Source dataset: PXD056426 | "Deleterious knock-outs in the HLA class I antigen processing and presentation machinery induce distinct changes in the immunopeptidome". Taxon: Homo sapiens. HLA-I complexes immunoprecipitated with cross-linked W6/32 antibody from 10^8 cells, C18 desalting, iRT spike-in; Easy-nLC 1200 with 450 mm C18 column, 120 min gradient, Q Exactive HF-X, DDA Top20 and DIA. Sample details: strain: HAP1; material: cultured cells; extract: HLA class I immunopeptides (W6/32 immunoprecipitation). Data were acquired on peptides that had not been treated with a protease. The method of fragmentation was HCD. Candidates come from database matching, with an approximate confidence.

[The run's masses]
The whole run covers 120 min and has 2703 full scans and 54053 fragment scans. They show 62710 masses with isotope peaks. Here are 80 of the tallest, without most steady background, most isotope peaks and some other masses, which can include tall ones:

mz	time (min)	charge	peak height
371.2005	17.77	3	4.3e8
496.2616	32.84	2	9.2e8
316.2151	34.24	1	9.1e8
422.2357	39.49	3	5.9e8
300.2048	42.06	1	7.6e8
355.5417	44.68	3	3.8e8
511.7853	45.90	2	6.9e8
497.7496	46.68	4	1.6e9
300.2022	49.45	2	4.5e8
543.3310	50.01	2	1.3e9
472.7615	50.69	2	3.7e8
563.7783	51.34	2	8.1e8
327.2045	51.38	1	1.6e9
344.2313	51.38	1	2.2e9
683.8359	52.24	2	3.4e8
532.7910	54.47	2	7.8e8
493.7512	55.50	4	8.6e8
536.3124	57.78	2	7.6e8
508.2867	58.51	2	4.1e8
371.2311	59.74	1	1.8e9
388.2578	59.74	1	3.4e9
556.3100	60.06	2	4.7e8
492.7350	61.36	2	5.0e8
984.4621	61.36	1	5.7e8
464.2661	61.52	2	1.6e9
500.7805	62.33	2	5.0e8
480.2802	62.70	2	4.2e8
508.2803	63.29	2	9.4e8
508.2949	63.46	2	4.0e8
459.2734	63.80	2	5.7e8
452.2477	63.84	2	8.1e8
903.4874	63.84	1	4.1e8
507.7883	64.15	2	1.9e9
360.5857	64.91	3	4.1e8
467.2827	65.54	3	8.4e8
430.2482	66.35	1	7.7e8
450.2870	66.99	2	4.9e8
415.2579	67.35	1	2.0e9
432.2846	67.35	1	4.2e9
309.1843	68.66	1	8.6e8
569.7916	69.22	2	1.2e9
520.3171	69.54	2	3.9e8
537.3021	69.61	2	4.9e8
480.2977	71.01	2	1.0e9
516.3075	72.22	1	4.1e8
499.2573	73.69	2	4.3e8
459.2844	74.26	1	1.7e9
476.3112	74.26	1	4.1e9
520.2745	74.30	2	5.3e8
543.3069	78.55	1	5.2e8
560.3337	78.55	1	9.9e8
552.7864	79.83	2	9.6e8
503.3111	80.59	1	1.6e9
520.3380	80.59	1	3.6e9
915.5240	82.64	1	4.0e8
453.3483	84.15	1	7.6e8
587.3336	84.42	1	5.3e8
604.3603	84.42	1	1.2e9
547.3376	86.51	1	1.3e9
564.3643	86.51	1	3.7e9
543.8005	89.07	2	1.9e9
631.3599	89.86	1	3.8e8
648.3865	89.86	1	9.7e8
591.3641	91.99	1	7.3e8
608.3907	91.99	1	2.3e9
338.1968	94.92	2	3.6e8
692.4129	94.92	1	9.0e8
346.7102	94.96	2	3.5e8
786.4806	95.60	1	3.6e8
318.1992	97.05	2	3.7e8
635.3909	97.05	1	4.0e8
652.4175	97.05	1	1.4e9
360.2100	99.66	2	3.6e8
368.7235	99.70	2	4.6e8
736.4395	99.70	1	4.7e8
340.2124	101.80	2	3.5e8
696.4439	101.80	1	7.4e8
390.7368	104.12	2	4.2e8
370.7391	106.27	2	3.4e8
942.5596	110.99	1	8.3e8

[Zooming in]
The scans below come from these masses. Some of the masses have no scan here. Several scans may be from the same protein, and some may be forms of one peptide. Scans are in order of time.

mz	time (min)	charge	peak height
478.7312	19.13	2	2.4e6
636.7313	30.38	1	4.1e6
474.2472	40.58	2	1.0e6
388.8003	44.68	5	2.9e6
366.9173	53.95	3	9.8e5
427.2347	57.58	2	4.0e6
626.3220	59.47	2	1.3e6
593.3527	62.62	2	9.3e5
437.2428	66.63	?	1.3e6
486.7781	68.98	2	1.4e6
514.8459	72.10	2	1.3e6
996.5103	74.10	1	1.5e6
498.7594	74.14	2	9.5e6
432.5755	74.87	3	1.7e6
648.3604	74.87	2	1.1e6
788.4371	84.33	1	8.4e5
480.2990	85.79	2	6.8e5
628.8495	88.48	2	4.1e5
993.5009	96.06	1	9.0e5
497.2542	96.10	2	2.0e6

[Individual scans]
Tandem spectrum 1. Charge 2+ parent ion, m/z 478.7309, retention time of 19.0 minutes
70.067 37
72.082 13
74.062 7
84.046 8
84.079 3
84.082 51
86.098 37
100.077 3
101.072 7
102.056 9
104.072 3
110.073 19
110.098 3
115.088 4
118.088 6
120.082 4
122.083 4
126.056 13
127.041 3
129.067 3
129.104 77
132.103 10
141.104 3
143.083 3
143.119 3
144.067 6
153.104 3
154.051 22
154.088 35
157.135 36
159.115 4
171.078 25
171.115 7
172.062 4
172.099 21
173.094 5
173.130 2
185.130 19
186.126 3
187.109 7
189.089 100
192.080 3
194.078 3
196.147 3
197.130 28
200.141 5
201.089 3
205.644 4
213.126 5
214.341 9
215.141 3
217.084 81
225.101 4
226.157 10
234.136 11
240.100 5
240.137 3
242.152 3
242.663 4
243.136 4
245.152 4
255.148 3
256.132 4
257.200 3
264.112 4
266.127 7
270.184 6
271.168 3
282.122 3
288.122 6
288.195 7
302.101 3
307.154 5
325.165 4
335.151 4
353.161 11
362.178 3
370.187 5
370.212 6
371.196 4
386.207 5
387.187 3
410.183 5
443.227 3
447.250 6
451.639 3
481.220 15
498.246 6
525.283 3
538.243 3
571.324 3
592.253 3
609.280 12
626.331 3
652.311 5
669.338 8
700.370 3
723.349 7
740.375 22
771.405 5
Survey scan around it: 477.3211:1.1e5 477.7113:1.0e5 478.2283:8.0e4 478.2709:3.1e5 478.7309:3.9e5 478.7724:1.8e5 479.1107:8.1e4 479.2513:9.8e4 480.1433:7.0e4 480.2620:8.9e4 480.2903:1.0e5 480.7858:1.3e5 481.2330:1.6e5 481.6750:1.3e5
Interpreted peaks: 132.103 y(1), 525.283 y(4), 669.338 y(6), 740.375 y(7), 217.084 b(2), 288.122 b(3), 242.152 y(2)-H2O, 243.136 y(2)-NH3, 370.212 y(3)-H2O, 371.196 y(3)-NH3, 652.311 y(6)-NH3, 723.349 y(7)-NH3, 362.178 y(7)-NH3++, 189.089 a(2), 264.112 int. GSH-H2O, 282.122 int. GSH, 335.151 int. SHQ-H2O, 353.161 int. SHQ, 410.183 int. GSHQ, 481.220 int. SHQQ, 84.046 E-H2O immonium, 86.098 L/I immonium, 101.072 Q immonium, 102.056 E immonium, 110.073 H immonium
What it could be:
* SEAGSHQQL [0.99]
Source protein: Leucine-rich repeats and immunoglobulin-like domains protein 2 (LRIG2, O94898)

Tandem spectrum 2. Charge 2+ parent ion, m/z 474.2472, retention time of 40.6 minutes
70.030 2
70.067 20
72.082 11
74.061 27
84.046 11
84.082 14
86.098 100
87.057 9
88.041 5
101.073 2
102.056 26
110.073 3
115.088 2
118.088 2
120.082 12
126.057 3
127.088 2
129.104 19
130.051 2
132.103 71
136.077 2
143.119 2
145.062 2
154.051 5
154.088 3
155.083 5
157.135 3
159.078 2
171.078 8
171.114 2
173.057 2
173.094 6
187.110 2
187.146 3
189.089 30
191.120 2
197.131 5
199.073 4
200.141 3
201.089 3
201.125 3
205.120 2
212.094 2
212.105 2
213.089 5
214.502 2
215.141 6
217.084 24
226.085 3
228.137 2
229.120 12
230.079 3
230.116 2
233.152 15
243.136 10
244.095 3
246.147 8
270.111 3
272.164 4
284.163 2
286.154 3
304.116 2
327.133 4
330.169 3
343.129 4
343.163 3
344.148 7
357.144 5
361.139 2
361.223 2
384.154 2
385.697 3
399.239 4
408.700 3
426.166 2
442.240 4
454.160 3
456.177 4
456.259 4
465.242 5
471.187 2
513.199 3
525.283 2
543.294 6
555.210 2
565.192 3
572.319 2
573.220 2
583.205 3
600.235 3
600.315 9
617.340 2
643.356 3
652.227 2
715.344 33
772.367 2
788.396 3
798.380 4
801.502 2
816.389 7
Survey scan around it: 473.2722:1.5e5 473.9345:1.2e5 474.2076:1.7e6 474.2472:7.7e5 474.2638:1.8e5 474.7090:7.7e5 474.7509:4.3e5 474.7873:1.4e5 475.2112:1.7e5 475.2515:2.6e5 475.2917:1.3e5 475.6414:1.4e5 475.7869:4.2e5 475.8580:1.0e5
Interpreted peaks: 132.103 y(1), 233.152 y(2), 286.154 b(2), 399.239 b(3), 456.259 b(4), 543.294 b(5), 600.315 b(6), 715.344 b(7), 816.389 b(8), 408.700 b(8)++, 215.141 y(2)-H2O, 330.169 y(3)-H2O, 525.283 b(5)-H2O, 798.380 b(8)-H2O, 572.319 a(6), 788.396 a(8), 465.242 precursor-H2O++, 361.139 int. SGDT, 74.061 T immonium, 84.046 E-H2O immonium, 86.098 L/I immonium, 88.041 D immonium, 102.056 E immonium
What it could be:
* RELGSGDTL [0.99]
Source protein: 3'-5' exoribonuclease HELZ2 (HELZ2, Q9BYK8)

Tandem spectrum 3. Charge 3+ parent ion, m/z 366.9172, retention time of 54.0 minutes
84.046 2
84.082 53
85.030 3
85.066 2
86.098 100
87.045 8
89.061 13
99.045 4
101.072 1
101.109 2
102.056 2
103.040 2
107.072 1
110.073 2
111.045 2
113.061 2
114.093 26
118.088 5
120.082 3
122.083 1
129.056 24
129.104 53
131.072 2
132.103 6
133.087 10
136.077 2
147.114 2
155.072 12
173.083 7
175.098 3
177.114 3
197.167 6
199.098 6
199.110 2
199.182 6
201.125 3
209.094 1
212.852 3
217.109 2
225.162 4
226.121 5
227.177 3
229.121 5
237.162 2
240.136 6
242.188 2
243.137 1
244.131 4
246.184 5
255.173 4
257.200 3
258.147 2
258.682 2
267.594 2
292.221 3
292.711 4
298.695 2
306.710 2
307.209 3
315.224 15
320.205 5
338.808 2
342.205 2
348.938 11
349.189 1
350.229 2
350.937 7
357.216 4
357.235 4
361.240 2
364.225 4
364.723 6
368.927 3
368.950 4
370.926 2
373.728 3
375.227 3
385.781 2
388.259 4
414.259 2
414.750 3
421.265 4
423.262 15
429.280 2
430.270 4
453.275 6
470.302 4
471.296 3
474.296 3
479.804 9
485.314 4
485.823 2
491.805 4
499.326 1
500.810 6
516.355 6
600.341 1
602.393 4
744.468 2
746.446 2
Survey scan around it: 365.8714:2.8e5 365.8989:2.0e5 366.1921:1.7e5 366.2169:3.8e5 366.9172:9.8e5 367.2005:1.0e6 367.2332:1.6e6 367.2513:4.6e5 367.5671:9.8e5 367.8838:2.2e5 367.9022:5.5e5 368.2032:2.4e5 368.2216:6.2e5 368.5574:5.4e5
Interpreted peaks: 132.103 y(1), 388.259 y(3), 516.355 y(4), 258.682 y(4)++, 315.224 y(5)++, 744.468 y(6), 429.280 y(7)++, 485.823 y(8)++, 242.188 b(2), 470.302 b(4), 114.093 y(1)-H2O, 243.137 y(2)-NH3, 499.326 y(4)-NH3, 306.710 y(5)-NH3++, 364.225 y(6)-NH3++, 225.162 b(2)-NH3, 453.275 b(4)-NH3, 101.109 a(1), 361.240 precursor-NH3+++, 342.205 int. LLD, 357.216 int. DLK, 485.314 int. DLKK, 84.046 Q-NH3 immonium, 84.082 K-NH3 immonium, 86.098 L/I immonium, 101.072 Q immonium
What it could be:
* KLLDLKKQL [0.99]
Source protein: Methionine--tRNA ligase, cytoplasmic (MARS1, P56192)

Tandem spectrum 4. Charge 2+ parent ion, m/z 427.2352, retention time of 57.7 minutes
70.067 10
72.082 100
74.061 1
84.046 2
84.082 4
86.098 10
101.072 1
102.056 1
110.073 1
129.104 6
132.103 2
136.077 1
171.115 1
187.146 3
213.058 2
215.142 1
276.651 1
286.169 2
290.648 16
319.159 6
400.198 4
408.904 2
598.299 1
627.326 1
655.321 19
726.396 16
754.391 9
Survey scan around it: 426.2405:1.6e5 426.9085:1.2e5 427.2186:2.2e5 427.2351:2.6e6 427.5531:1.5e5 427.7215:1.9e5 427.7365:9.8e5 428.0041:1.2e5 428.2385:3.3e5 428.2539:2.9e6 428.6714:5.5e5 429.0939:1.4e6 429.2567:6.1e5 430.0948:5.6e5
Interpreted peaks: no assignments
What it could be: unidentified

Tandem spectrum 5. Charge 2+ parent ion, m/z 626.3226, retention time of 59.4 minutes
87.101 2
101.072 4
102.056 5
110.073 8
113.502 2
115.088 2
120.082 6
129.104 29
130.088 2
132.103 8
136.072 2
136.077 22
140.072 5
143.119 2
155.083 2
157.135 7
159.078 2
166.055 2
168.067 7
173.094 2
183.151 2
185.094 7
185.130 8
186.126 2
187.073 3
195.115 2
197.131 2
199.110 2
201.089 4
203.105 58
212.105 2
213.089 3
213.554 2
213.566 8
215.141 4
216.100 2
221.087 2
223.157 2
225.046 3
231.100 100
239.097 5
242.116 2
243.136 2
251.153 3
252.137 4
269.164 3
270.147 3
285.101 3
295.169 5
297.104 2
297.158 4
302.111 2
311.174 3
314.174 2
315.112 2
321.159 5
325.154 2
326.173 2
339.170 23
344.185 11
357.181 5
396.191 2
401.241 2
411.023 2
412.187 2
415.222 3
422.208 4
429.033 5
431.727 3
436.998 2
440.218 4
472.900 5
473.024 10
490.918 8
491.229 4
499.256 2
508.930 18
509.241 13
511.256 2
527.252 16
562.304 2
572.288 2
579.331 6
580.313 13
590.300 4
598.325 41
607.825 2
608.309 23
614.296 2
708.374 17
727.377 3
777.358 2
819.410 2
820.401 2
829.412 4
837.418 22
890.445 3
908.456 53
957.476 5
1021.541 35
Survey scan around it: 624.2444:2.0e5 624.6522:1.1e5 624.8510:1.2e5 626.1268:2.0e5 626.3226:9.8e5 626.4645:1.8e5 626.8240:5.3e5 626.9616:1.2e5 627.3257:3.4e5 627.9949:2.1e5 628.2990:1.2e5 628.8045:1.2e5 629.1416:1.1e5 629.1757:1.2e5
Interpreted peaks: 132.103 y(1), 295.169 y(2), 579.331 y(4), 708.374 y(5), 837.418 y(6), 908.456 y(7), 1021.541 y(8), 231.100 b(2), 344.185 b(3), 415.222 b(4), 829.412 b(7), 957.476 b(8), 562.304 y(4)-NH3, 819.410 y(6)-H2O, 890.445 y(7)-H2O, 213.089 b(2)-H2O, 326.173 b(3)-H2O, 203.105 a(2), 157.135 int. IA-CO, 173.094 int. AE-CO, 185.130 int. IA, 201.089 int. AE, 215.141 int. EI-CO, 243.136 int. EI, 314.174 int. EIA, 101.072 Q immonium, 102.056 E immonium, 136.077 Y immonium, 820.401 y(6)-H2O isotope
What it could be:
* TEIAEERQYL [0.99]
Source protein: Son of sevenless homolog 2 (SOS2, Q07890)

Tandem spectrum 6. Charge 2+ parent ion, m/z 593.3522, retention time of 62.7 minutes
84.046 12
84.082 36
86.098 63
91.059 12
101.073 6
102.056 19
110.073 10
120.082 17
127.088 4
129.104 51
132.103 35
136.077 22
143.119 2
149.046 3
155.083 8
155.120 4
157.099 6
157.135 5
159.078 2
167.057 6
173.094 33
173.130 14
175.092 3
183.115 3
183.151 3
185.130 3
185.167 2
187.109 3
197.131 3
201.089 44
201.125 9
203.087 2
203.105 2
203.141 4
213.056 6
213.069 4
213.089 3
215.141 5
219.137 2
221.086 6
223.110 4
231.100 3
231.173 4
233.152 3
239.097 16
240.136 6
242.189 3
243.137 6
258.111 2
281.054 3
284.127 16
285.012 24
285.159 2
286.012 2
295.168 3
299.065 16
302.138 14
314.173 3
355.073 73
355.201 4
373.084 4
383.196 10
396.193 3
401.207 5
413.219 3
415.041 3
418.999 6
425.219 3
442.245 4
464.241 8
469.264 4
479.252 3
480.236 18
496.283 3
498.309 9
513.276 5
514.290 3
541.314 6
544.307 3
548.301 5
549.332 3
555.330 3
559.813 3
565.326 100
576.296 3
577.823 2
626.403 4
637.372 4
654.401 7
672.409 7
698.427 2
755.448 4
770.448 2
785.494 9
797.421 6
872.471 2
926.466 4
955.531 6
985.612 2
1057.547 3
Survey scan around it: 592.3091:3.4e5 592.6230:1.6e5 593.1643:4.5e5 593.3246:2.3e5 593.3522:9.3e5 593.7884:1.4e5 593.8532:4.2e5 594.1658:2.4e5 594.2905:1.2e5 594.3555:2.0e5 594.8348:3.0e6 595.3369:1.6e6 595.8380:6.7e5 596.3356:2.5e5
Interpreted peaks: 132.103 y(1), 231.173 y(2), 672.409 y(6), 785.494 y(7), 985.612 y(9), 201.089 b(2), 302.138 b(3), 401.207 b(4), 514.290 b(5), 770.448 b(7), 955.531 b(9), 284.127 b(3)-H2O, 383.196 b(4)-H2O, 496.283 b(5)-H2O, 469.264 b(9)-H2O++, 173.094 a(2), 285.159 int. QGV, 413.219 int. QQGV, 442.245 int. KQQG, 498.309 int. LKQQ, 84.046 E-H2O immonium, 84.082 K-NH3 immonium, 86.098 L/I immonium, 101.073 Q immonium, 102.056 E immonium
What it could be:
* AETVLKQQGVL [0.99]
Source protein: Methionine--tRNA ligase, cytoplasmic (MARS1, P56192)

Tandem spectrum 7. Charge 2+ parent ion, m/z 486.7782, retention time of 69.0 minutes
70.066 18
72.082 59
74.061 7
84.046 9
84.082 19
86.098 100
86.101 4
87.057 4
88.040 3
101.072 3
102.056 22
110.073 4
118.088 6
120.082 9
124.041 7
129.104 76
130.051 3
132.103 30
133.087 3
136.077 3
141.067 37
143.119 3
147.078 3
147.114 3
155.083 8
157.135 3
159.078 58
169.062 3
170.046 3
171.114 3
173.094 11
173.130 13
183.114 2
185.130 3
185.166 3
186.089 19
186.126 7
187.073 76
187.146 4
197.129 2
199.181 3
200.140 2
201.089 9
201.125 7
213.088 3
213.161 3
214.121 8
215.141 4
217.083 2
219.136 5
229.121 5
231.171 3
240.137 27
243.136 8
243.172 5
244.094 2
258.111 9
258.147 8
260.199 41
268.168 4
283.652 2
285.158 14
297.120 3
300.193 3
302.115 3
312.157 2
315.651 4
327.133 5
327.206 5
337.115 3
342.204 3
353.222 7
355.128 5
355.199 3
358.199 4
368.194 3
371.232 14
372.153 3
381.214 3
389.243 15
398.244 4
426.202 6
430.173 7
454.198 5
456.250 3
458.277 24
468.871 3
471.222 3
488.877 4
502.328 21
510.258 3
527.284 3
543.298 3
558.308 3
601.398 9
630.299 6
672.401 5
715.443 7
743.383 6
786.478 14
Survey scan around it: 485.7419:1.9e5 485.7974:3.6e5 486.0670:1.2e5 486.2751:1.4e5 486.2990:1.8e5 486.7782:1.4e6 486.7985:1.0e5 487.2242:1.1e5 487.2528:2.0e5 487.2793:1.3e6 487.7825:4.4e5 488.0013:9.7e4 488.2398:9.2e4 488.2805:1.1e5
Interpreted peaks: 132.103 y(1), 260.199 y(2), 389.243 y(3), 502.328 y(4), 601.398 y(5), 715.443 y(6), 786.478 y(7), 187.073 b(2), 258.111 b(3), 372.153 b(4), 471.222 b(5), 243.172 y(2)-NH3, 371.232 y(3)-H2O, 169.062 b(2)-H2O, 355.128 b(4)-NH3, 454.198 b(5)-NH3, 159.078 a(2), 173.094 int. EA-CO, 185.166 int. VL-CO, 186.089 int. AN, 186.126 int. NV-CO, 201.089 int. EA, 213.161 int. VL, 214.121 int. NV, 215.141 int. LE-CO, 240.137 int. EK-H2O, 243.136 int. LE, 258.147 int. EK, 285.158 int. ANV, 327.206 int. NVL, 342.204 int. VLE, 398.244 int. ANVL, 456.250 int. NVLE, 72.082 V immonium, 84.046 E-H2O immonium, 84.082 K-NH3 immonium, 86.098 L/I immonium, 87.057 N immonium, 102.056 E immonium
What it could be:
* GEANVLEKL [0.99]
Source protein: Kinesin-like protein KIF27 (KIF27, Q86VH2)

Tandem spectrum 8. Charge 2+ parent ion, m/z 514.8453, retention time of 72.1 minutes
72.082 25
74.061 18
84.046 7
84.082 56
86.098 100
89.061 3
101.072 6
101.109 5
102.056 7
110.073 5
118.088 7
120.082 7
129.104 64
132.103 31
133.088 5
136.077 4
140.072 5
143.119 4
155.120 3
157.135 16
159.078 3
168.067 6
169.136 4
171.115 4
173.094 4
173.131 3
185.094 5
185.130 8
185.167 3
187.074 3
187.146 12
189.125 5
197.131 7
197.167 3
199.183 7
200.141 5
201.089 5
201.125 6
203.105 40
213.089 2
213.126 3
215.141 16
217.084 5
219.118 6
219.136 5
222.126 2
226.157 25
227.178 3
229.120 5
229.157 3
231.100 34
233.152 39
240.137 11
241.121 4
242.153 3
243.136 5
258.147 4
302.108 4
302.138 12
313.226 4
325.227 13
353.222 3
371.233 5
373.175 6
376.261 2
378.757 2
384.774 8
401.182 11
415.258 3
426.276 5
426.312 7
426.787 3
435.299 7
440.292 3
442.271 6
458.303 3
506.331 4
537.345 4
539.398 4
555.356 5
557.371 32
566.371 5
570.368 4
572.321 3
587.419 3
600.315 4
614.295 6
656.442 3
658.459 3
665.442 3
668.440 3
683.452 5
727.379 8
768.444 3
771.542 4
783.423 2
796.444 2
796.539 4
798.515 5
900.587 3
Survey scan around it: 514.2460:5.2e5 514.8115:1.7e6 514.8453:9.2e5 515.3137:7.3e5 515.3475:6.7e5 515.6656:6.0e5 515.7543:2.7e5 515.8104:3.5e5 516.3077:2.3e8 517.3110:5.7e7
Interpreted peaks: 132.103 y(1), 233.152 y(2), 587.419 y(5), 658.459 y(6), 771.542 y(7), 900.587 y(8), 258.147 b(2), 371.233 b(3), 442.271 b(4), 570.368 b(5), 683.452 b(6), 796.539 b(7), 215.141 y(2)-H2O, 240.137 b(2)-H2O, 241.121 b(2)-NH3, 353.222 b(3)-H2O, 213.126 b(4)-NH3++, 665.442 b(6)-H2O, 440.292 b(8)-H2O++, 101.109 a(1), 506.331 precursor-NH3++, 313.226 int. IAK, 426.312 int. IAKL, 74.061 T immonium, 84.046 E-H2O immonium, 84.082 K-NH3 immonium, 86.098 L/I immonium, 102.056 E immonium
What it could be:
* KEIAKLITL [0.99]
Source protein: Methylmalonate-semialdehyde/malonate-semialdehyde dehydrogenase [acylating], mitochondrial (ALDH6A1, Q02252)
Probably co-isolated: TEAAVPKVTL, 2+, precursor 514.81. Ions: 231.100 b(2), 302.138 b(3), 373.175 b(4), 557.371 y(5), 656.442 y(6), 798.515 y(8)

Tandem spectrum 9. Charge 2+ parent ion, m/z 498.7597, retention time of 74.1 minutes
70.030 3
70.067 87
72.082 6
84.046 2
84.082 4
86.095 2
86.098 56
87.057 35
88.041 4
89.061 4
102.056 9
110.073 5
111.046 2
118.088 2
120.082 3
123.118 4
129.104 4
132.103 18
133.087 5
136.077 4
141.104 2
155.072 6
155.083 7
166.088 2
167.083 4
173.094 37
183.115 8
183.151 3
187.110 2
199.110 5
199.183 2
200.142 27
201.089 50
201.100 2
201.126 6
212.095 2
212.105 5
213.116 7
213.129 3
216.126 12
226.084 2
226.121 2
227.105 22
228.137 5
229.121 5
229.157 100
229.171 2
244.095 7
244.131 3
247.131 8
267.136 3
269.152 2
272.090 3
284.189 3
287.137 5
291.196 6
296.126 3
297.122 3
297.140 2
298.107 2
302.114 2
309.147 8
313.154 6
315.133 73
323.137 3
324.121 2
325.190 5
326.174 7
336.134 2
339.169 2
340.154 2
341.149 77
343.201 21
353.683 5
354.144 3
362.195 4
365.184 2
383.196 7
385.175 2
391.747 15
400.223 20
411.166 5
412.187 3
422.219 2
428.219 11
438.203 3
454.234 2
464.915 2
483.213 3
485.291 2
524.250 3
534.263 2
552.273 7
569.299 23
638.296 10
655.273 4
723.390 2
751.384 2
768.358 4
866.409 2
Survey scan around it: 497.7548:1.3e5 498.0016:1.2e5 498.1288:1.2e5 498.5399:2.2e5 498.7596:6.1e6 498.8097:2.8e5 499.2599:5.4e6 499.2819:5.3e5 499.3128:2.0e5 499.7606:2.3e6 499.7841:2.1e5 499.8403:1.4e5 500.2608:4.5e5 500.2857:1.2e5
Interpreted peaks: 132.103 y(1), 229.157 y(2), 343.201 y(3), 569.299 y(5), 201.089 b(2), 315.133 b(3), 428.219 b(4), 768.358 b(7), 325.190 y(3)-H2O, 326.174 y(3)-NH3, 454.234 y(4)-H2O, 552.273 y(5)-NH3, 297.122 b(3)-H2O, 298.107 b(3)-NH3, 173.094 a(2), 287.137 a(3), 400.223 a(4), 199.110 int. PE-CO, 200.142 int. NI-CO, 212.105 int. NP, 226.084 int. EN-H2O, 227.105 int. PE, 228.137 int. NI, 244.095 int. EN, 323.137 int. PEN-H2O, 341.149 int. PEN, 438.203 int. PENP, 70.067 P immonium, 84.046 E-H2O immonium, 86.098 L/I immonium, 87.057 N immonium, 102.056 E immonium
What it could be:
* AENIPENPL [0.99]
Source protein: Signal transducer and activator of transcription 1-alpha/beta (STAT1, P42224) (or a close relative)
Probably co-isolated: SEHGINIDL, 2+, precursor 499.26. Ions: 247.131 y(2), 354.144 b(3), 411.166 b(4), 524.250 b(5), 638.296 b(6), 751.384 b(7), 866.409 b(8)

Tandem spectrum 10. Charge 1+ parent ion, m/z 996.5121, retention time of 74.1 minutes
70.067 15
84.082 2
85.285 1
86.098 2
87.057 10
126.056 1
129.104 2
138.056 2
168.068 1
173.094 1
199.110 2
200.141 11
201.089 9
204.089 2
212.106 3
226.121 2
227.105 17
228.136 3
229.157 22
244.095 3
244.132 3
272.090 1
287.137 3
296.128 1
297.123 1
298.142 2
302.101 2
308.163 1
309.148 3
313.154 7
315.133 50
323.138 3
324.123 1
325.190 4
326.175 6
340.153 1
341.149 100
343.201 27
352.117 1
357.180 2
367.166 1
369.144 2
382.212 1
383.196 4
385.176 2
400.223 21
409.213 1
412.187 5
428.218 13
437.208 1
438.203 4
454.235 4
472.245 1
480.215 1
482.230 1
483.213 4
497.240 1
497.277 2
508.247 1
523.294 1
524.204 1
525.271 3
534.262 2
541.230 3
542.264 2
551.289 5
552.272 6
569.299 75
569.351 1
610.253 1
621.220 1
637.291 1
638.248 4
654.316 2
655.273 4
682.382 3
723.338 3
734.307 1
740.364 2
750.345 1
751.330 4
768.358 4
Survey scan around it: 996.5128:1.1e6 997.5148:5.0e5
Same neutral mass as scan 9, in a different charge state and at about the same time. Shared peaks include that scan's b(2), b(3), b(4), b(7), y(2), y(3) and y(5).
Interpreted peaks: 229.157 y(2), 343.201 y(3), 472.245 y(4), 569.299 y(5), 682.382 y(6), 201.089 b(2), 315.133 b(3), 428.218 b(4), 525.271 b(5), 654.316 b(6), 768.358 b(7), 325.190 y(3)-H2O, 454.235 y(4)-H2O, 551.289 y(5)-H2O, 552.272 y(5)-NH3, 508.247 b(5)-NH3, 637.291 b(6)-NH3, 750.345 b(7)-H2O, 751.330 b(7)-NH3, 173.094 a(2), 287.137 a(3), 400.223 a(4), 497.277 a(5), 740.364 a(7), 199.110 int. PE-CO, 200.141 int. NI-CO, 212.106 int. NP, 227.105 int. PE, 228.136 int. NI, 244.095 int. EN, 323.138 int. PEN-H2O, 341.149 int. PEN, 357.180 int. ENI, 438.203 int. PENP, 70.067 P immonium, 86.098 L/I immonium, 87.057 N immonium
What it could be:
* AENIPENPL [0.99]
Source protein: Signal transducer and activator of transcription 1-alpha/beta (STAT1, P42224) (or a close relative)

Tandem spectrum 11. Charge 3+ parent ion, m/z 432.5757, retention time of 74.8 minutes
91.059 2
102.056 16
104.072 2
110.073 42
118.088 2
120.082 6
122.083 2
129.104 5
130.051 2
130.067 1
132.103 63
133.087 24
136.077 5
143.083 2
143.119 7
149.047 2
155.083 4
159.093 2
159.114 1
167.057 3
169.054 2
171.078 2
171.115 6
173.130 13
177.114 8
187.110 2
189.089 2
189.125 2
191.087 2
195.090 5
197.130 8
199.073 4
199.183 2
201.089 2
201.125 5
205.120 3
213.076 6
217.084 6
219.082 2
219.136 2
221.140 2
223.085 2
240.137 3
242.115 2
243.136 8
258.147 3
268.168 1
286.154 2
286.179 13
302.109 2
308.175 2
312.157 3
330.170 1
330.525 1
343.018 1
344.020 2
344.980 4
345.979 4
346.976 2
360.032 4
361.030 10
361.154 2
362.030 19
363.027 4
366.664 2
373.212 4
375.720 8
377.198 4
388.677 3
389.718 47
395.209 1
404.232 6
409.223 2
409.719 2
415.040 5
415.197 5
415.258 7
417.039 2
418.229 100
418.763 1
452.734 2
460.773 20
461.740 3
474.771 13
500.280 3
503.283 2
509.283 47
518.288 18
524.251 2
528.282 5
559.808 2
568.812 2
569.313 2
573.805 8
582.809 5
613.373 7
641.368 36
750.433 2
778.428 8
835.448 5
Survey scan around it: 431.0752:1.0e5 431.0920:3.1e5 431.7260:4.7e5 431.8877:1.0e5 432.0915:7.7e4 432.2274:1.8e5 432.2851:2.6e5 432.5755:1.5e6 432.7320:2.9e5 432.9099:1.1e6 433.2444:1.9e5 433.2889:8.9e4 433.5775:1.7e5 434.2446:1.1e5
Interpreted peaks: 132.103 y(1), 518.288 y(5), 286.154 b(2), 415.197 b(3), 528.282 b(4), 641.368 b(5), 778.428 b(6), 389.718 b(6)++, 835.448 b(7), 418.229 b(7)++, 474.771 b(8)++, 582.809 b(10)++, 243.136 y(2)-H2O, 330.170 y(3)-H2O, 500.280 y(5)-H2O, 409.223 b(7)-H2O++, 409.719 b(7)-NH3++, 509.283 b(9)-H2O++, 573.805 b(10)-H2O++, 613.373 a(5), 750.433 a(6), 143.119 int. GI-CO, 171.115 int. GI, 173.130 int. IS-CO, 189.089 int. SE-CO, 195.090 int. HG, 199.073 int. SE-H2O, 201.125 int. IS, 217.084 int. SE, 240.137 int. GIS-H2O, 258.147 int. GIS, 308.175 int. LHG, 395.209 int. HGIS, 102.056 E immonium, 110.073 H immonium
What it could be:
* REELLHGISEL [0.99]
Source protein: TRPM8 channel-associated factor 1 (TCAF1, Q9Y4C2)

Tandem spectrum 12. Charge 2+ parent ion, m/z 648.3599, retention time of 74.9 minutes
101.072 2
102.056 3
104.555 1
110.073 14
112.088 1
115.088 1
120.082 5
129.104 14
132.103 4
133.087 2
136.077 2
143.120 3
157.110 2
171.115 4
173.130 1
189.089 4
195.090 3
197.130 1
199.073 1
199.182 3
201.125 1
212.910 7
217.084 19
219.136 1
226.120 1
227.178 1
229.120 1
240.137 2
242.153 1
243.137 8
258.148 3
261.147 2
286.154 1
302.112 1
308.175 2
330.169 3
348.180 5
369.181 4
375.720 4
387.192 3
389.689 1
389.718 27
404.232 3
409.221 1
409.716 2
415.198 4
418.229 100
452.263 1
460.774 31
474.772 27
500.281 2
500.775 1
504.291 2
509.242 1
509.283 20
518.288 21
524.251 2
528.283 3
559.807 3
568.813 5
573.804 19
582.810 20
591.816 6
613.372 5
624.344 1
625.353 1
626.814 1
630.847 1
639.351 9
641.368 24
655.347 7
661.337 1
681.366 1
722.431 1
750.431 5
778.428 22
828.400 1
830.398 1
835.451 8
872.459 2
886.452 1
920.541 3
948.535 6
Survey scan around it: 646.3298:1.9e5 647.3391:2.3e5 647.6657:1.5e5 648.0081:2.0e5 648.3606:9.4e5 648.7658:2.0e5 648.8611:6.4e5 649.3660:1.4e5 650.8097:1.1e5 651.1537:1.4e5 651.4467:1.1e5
The same neutral mass as scan 11, in a different charge state and at about the same time. Recurring here: scan 11's b(6), b(6)++, b(7), b(7)++, b(8)++, b(10)++, y(1) and y(5).
Interpreted peaks: 132.103 y(1), 261.147 y(2), 348.180 y(3), 518.288 y(5), 655.347 y(6), 286.154 b(2), 415.198 b(3), 528.283 b(4), 641.368 b(5), 778.428 b(6), 389.718 b(6)++, 835.451 b(7), 418.229 b(7)++, 948.535 b(8), 474.772 b(8)++, 582.810 b(10)++, 243.137 y(2)-H2O, 330.169 y(3)-H2O, 500.281 y(5)-H2O, 624.344 b(5)-NH3, 409.221 b(7)-H2O++, 409.716 b(7)-NH3++, 509.283 b(9)-H2O++, 573.804 b(10)-H2O++, 613.372 a(5), 750.431 a(6), 920.541 a(8), 639.351 precursor-H2O++, 143.120 int. GI-CO, 171.115 int. GI, 173.130 int. IS-CO, 189.089 int. SE-CO, 195.090 int. HG, 199.073 int. SE-H2O, 199.182 int. LL-CO, 201.125 int. IS, 217.084 int. SE, 227.178 int. LL, 240.137 int. GIS-H2O, 258.148 int. GIS, 308.175 int. LHG, 387.192 int. GISE, 102.056 E immonium, 110.073 H immonium, 112.088 R-NH3 immonium
What it could be:
* REELLHGISEL [0.99]
Source protein: TRPM8 channel-associated factor 1 (TCAF1, Q9Y4C2)

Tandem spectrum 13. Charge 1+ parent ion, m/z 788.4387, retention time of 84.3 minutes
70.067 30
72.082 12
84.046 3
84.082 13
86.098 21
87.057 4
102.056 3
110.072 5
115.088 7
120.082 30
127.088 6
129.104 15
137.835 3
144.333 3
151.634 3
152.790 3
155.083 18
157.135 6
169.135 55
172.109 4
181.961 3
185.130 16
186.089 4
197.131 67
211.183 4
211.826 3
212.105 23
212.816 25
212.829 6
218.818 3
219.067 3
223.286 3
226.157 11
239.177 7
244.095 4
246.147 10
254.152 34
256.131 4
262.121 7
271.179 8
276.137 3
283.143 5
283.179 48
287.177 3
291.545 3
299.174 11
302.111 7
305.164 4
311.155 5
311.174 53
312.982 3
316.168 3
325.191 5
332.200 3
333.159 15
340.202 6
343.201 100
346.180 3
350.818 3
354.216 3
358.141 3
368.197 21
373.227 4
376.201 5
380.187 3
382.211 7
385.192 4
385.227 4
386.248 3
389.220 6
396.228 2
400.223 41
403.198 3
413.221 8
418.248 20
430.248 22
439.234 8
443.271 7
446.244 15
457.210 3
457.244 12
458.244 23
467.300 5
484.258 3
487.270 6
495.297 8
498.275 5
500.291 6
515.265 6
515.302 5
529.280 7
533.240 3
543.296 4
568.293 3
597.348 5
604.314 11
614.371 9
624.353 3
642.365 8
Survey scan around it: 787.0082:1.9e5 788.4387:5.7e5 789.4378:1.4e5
Interpreted peaks: 246.147 y(3), 343.201 y(4), 400.223 y(5), 457.244 y(6), 604.314 y(7), 185.130 b(2), 332.200 b(3), 389.220 b(4), 446.244 b(5), 543.296 b(6), 642.365 b(7), 325.191 y(4)-H2O, 624.353 b(7)-H2O, 157.135 a(2), 418.248 a(5), 515.302 a(6), 614.371 a(7), 212.105 int. GGP, 254.152 int. GPV, 262.121 int. FGG, 311.174 int. GGPV, 70.067 P immonium, 72.082 V immonium, 86.098 L/I immonium, 120.082 F immonium
What it could be:
* ALFGGPVGA [0.98]
Source protein: Calmodulin-binding transcription activator 2 (CAMTA2, O94983)

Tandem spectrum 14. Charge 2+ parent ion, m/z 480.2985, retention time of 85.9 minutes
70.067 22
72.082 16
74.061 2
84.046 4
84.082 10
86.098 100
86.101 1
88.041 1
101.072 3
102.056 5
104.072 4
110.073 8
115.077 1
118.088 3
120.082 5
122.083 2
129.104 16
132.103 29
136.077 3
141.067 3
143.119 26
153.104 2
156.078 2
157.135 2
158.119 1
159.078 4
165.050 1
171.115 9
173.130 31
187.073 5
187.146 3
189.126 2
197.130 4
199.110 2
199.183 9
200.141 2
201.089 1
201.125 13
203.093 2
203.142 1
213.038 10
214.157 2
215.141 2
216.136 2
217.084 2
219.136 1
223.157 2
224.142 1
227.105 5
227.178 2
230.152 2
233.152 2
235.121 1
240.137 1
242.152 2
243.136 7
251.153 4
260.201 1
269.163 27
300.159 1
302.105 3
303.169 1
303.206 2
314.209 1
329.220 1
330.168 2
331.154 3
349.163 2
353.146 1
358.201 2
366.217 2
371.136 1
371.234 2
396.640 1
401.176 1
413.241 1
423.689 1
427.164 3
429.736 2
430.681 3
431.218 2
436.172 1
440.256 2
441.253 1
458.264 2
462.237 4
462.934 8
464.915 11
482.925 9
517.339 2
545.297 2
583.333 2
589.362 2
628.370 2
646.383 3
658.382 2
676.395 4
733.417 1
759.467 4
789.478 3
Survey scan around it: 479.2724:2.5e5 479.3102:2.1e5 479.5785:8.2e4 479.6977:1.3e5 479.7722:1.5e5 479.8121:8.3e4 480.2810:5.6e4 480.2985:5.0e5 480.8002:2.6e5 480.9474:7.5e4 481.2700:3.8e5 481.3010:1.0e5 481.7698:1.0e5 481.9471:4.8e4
Interpreted peaks: 132.103 y(1), 203.142 y(2), 589.362 y(6), 646.383 y(7), 759.467 y(8), 201.125 b(2), 314.209 b(3), 371.234 b(4), 458.264 b(5), 545.297 b(6), 658.382 b(7), 628.370 y(7)-H2O, 440.256 b(5)-H2O, 173.130 a(2), 72.082 V immonium, 86.098 L/I immonium, 441.253 b(5)-H2O isotope
What it could be:
* SLLGSSLVAL [0.50]
* SLLEKSLGL [0.45]
Different peptides fit this precursor.
Source protein: Solute carrier family 15 member 3 (SLC15A3, Q8IY34), if the peptide is right

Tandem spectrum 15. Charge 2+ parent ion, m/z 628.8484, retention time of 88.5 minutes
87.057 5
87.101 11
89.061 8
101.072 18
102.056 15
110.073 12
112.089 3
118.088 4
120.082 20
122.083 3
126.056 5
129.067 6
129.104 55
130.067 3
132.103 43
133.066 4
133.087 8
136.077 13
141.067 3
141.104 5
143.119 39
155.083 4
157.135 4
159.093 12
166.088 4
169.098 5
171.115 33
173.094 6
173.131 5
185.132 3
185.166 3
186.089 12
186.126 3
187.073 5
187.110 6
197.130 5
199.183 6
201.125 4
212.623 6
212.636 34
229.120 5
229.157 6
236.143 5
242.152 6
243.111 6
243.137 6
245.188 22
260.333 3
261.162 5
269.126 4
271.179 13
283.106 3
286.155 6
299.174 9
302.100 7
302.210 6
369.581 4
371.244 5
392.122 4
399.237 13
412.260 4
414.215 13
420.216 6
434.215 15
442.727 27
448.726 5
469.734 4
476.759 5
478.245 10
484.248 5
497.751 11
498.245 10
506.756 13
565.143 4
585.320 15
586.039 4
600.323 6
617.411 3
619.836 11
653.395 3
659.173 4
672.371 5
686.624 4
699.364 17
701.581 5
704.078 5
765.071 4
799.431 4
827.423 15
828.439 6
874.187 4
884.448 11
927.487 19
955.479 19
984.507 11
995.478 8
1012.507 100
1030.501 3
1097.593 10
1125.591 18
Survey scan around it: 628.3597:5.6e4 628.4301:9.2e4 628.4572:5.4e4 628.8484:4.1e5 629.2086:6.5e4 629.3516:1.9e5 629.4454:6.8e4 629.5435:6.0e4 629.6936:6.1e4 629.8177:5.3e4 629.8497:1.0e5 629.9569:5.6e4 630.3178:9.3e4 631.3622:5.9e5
Interpreted peaks: 132.103 y(1), 245.188 y(2), 302.210 y(3), 672.371 y(7), 286.155 b(2), 399.237 b(3), 585.320 b(4), 699.364 b(5), 827.423 b(6), 414.215 b(6)++, 884.448 b(7), 442.727 b(7)++, 955.479 b(8), 478.245 b(8)++, 1012.507 b(9), 506.756 b(9)++, 1125.591 b(10), 269.126 b(2)-NH3, 434.215 b(7)-NH3++, 469.734 b(8)-NH3++, 995.478 b(9)-NH3, 497.751 b(9)-H2O++, 498.245 b(9)-NH3++, 371.244 a(3), 799.431 a(6), 927.487 a(8), 984.507 a(9), 1097.593 a(10), 619.836 precursor-H2O++, 129.067 int. GA, 143.119 int. GL-CO, 171.115 int. GL, 186.089 int. QG, 242.152 int. AGL, 243.111 int. NQ, 243.137 int. EL, 299.174 int. GAGL, 87.057 N immonium, 101.072 Q immonium, 102.056 E immonium, 112.089 R-NH3 immonium, 159.093 W immonium, 828.439 b(6) isotope
What it could be:
* RELWNQGAGLL [0.99]
Source protein: Dolichyl-diphosphooligosaccharide--protein glycosyltransferase subunit STT3B (STT3B, Q8TCJ2)

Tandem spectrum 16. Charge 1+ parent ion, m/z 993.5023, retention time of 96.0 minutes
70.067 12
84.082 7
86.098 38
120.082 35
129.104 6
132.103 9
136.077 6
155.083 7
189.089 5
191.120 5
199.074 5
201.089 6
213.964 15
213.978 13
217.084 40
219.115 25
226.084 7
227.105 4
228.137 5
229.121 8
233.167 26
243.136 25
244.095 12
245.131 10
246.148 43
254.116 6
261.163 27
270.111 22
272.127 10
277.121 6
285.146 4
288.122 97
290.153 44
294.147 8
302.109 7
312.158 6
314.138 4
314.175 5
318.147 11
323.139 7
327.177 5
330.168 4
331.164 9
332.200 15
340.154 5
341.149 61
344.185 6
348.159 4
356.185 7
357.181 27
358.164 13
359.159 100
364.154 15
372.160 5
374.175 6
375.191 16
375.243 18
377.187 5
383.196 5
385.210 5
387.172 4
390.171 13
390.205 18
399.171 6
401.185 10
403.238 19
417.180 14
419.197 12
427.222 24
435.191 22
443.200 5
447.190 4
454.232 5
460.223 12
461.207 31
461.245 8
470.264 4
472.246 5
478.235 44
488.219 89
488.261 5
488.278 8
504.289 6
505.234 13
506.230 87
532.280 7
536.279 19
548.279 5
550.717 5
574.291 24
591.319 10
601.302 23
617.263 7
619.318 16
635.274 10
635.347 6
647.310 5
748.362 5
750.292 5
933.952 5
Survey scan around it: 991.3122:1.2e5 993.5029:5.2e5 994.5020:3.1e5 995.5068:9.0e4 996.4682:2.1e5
Interpreted peaks: 132.103 y(1), 246.148 y(2), 375.191 y(3), 488.278 y(4), 635.347 y(5), 217.084 b(2), 288.122 b(3), 359.159 b(4), 506.230 b(5), 619.318 b(6), 748.362 b(7), 228.137 y(2)-H2O, 357.181 y(3)-H2O, 470.264 y(4)-H2O, 341.149 b(4)-H2O, 488.219 b(5)-H2O, 601.302 b(6)-H2O, 189.089 a(2), 331.164 a(4), 478.235 a(5), 591.319 a(6), 191.120 int. AF-CO, 201.089 int. EA, 219.115 int. AF, 226.084 int. EN-H2O, 233.167 int. FI-CO, 243.136 int. IE, 244.095 int. EN, 254.116 int. EAA-H2O, 261.163 int. FI, 272.127 int. EAA, 290.153 int. AAF, 332.200 int. AFI, 390.205 int. FIE, 403.238 int. AAFI, 419.197 int. EAAF, 461.245 int. AFIE, 86.098 L/I immonium, 120.082 F immonium
What it could be:
* SEAAFIENL [0.98]
Source protein: Unconventional myosin-Ic (MYO1C, O00159)

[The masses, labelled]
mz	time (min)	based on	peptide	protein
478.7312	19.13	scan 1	SEAGSHQQL	LRIG2
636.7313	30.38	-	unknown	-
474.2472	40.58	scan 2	RELGSGDTL	HELZ2
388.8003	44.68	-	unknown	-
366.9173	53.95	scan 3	KLLDLKKQL	MARS1
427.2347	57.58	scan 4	unknown	-
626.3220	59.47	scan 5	TEIAEERQYL	SOS2
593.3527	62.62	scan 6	AETVLKQQGVL	MARS1
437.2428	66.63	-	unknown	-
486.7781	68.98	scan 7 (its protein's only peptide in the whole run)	GEANVLEKL	KIF27 (rests on one peptide)
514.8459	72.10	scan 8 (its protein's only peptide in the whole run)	KEIAKLITL	ALDH6A1 (rests on one peptide)
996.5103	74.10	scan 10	AENIPENPL	STAT1 (or a close relative)
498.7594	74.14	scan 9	AENIPENPL	STAT1 (or a close relative)
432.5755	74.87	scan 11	REELLHGISEL	TCAF1
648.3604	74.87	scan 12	REELLHGISEL	TCAF1
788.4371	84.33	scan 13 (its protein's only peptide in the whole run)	ALFGGPVGA	CAMTA2 (rests on one peptide)
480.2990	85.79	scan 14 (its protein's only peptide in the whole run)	SLLGSSLVAL (uncertain)	SLC15A3, if the peptide is right (rests on one peptide)
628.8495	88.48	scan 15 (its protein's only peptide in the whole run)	RELWNQGAGLL	STT3B (rests on one peptide)
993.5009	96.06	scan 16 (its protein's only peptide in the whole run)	SEAAFIENL	MYO1C (rests on one peptide)
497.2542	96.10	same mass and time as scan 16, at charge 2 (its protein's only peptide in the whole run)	SEAAFIENL	MYO1C (rests on one peptide)

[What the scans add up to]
- Scans 3 and 6: 2 peptides of Methionine--tRNA ligase, cytoplasmic (MARS1, P56192). These scans cover residues 186-196 and 875-883 of its 900 residues.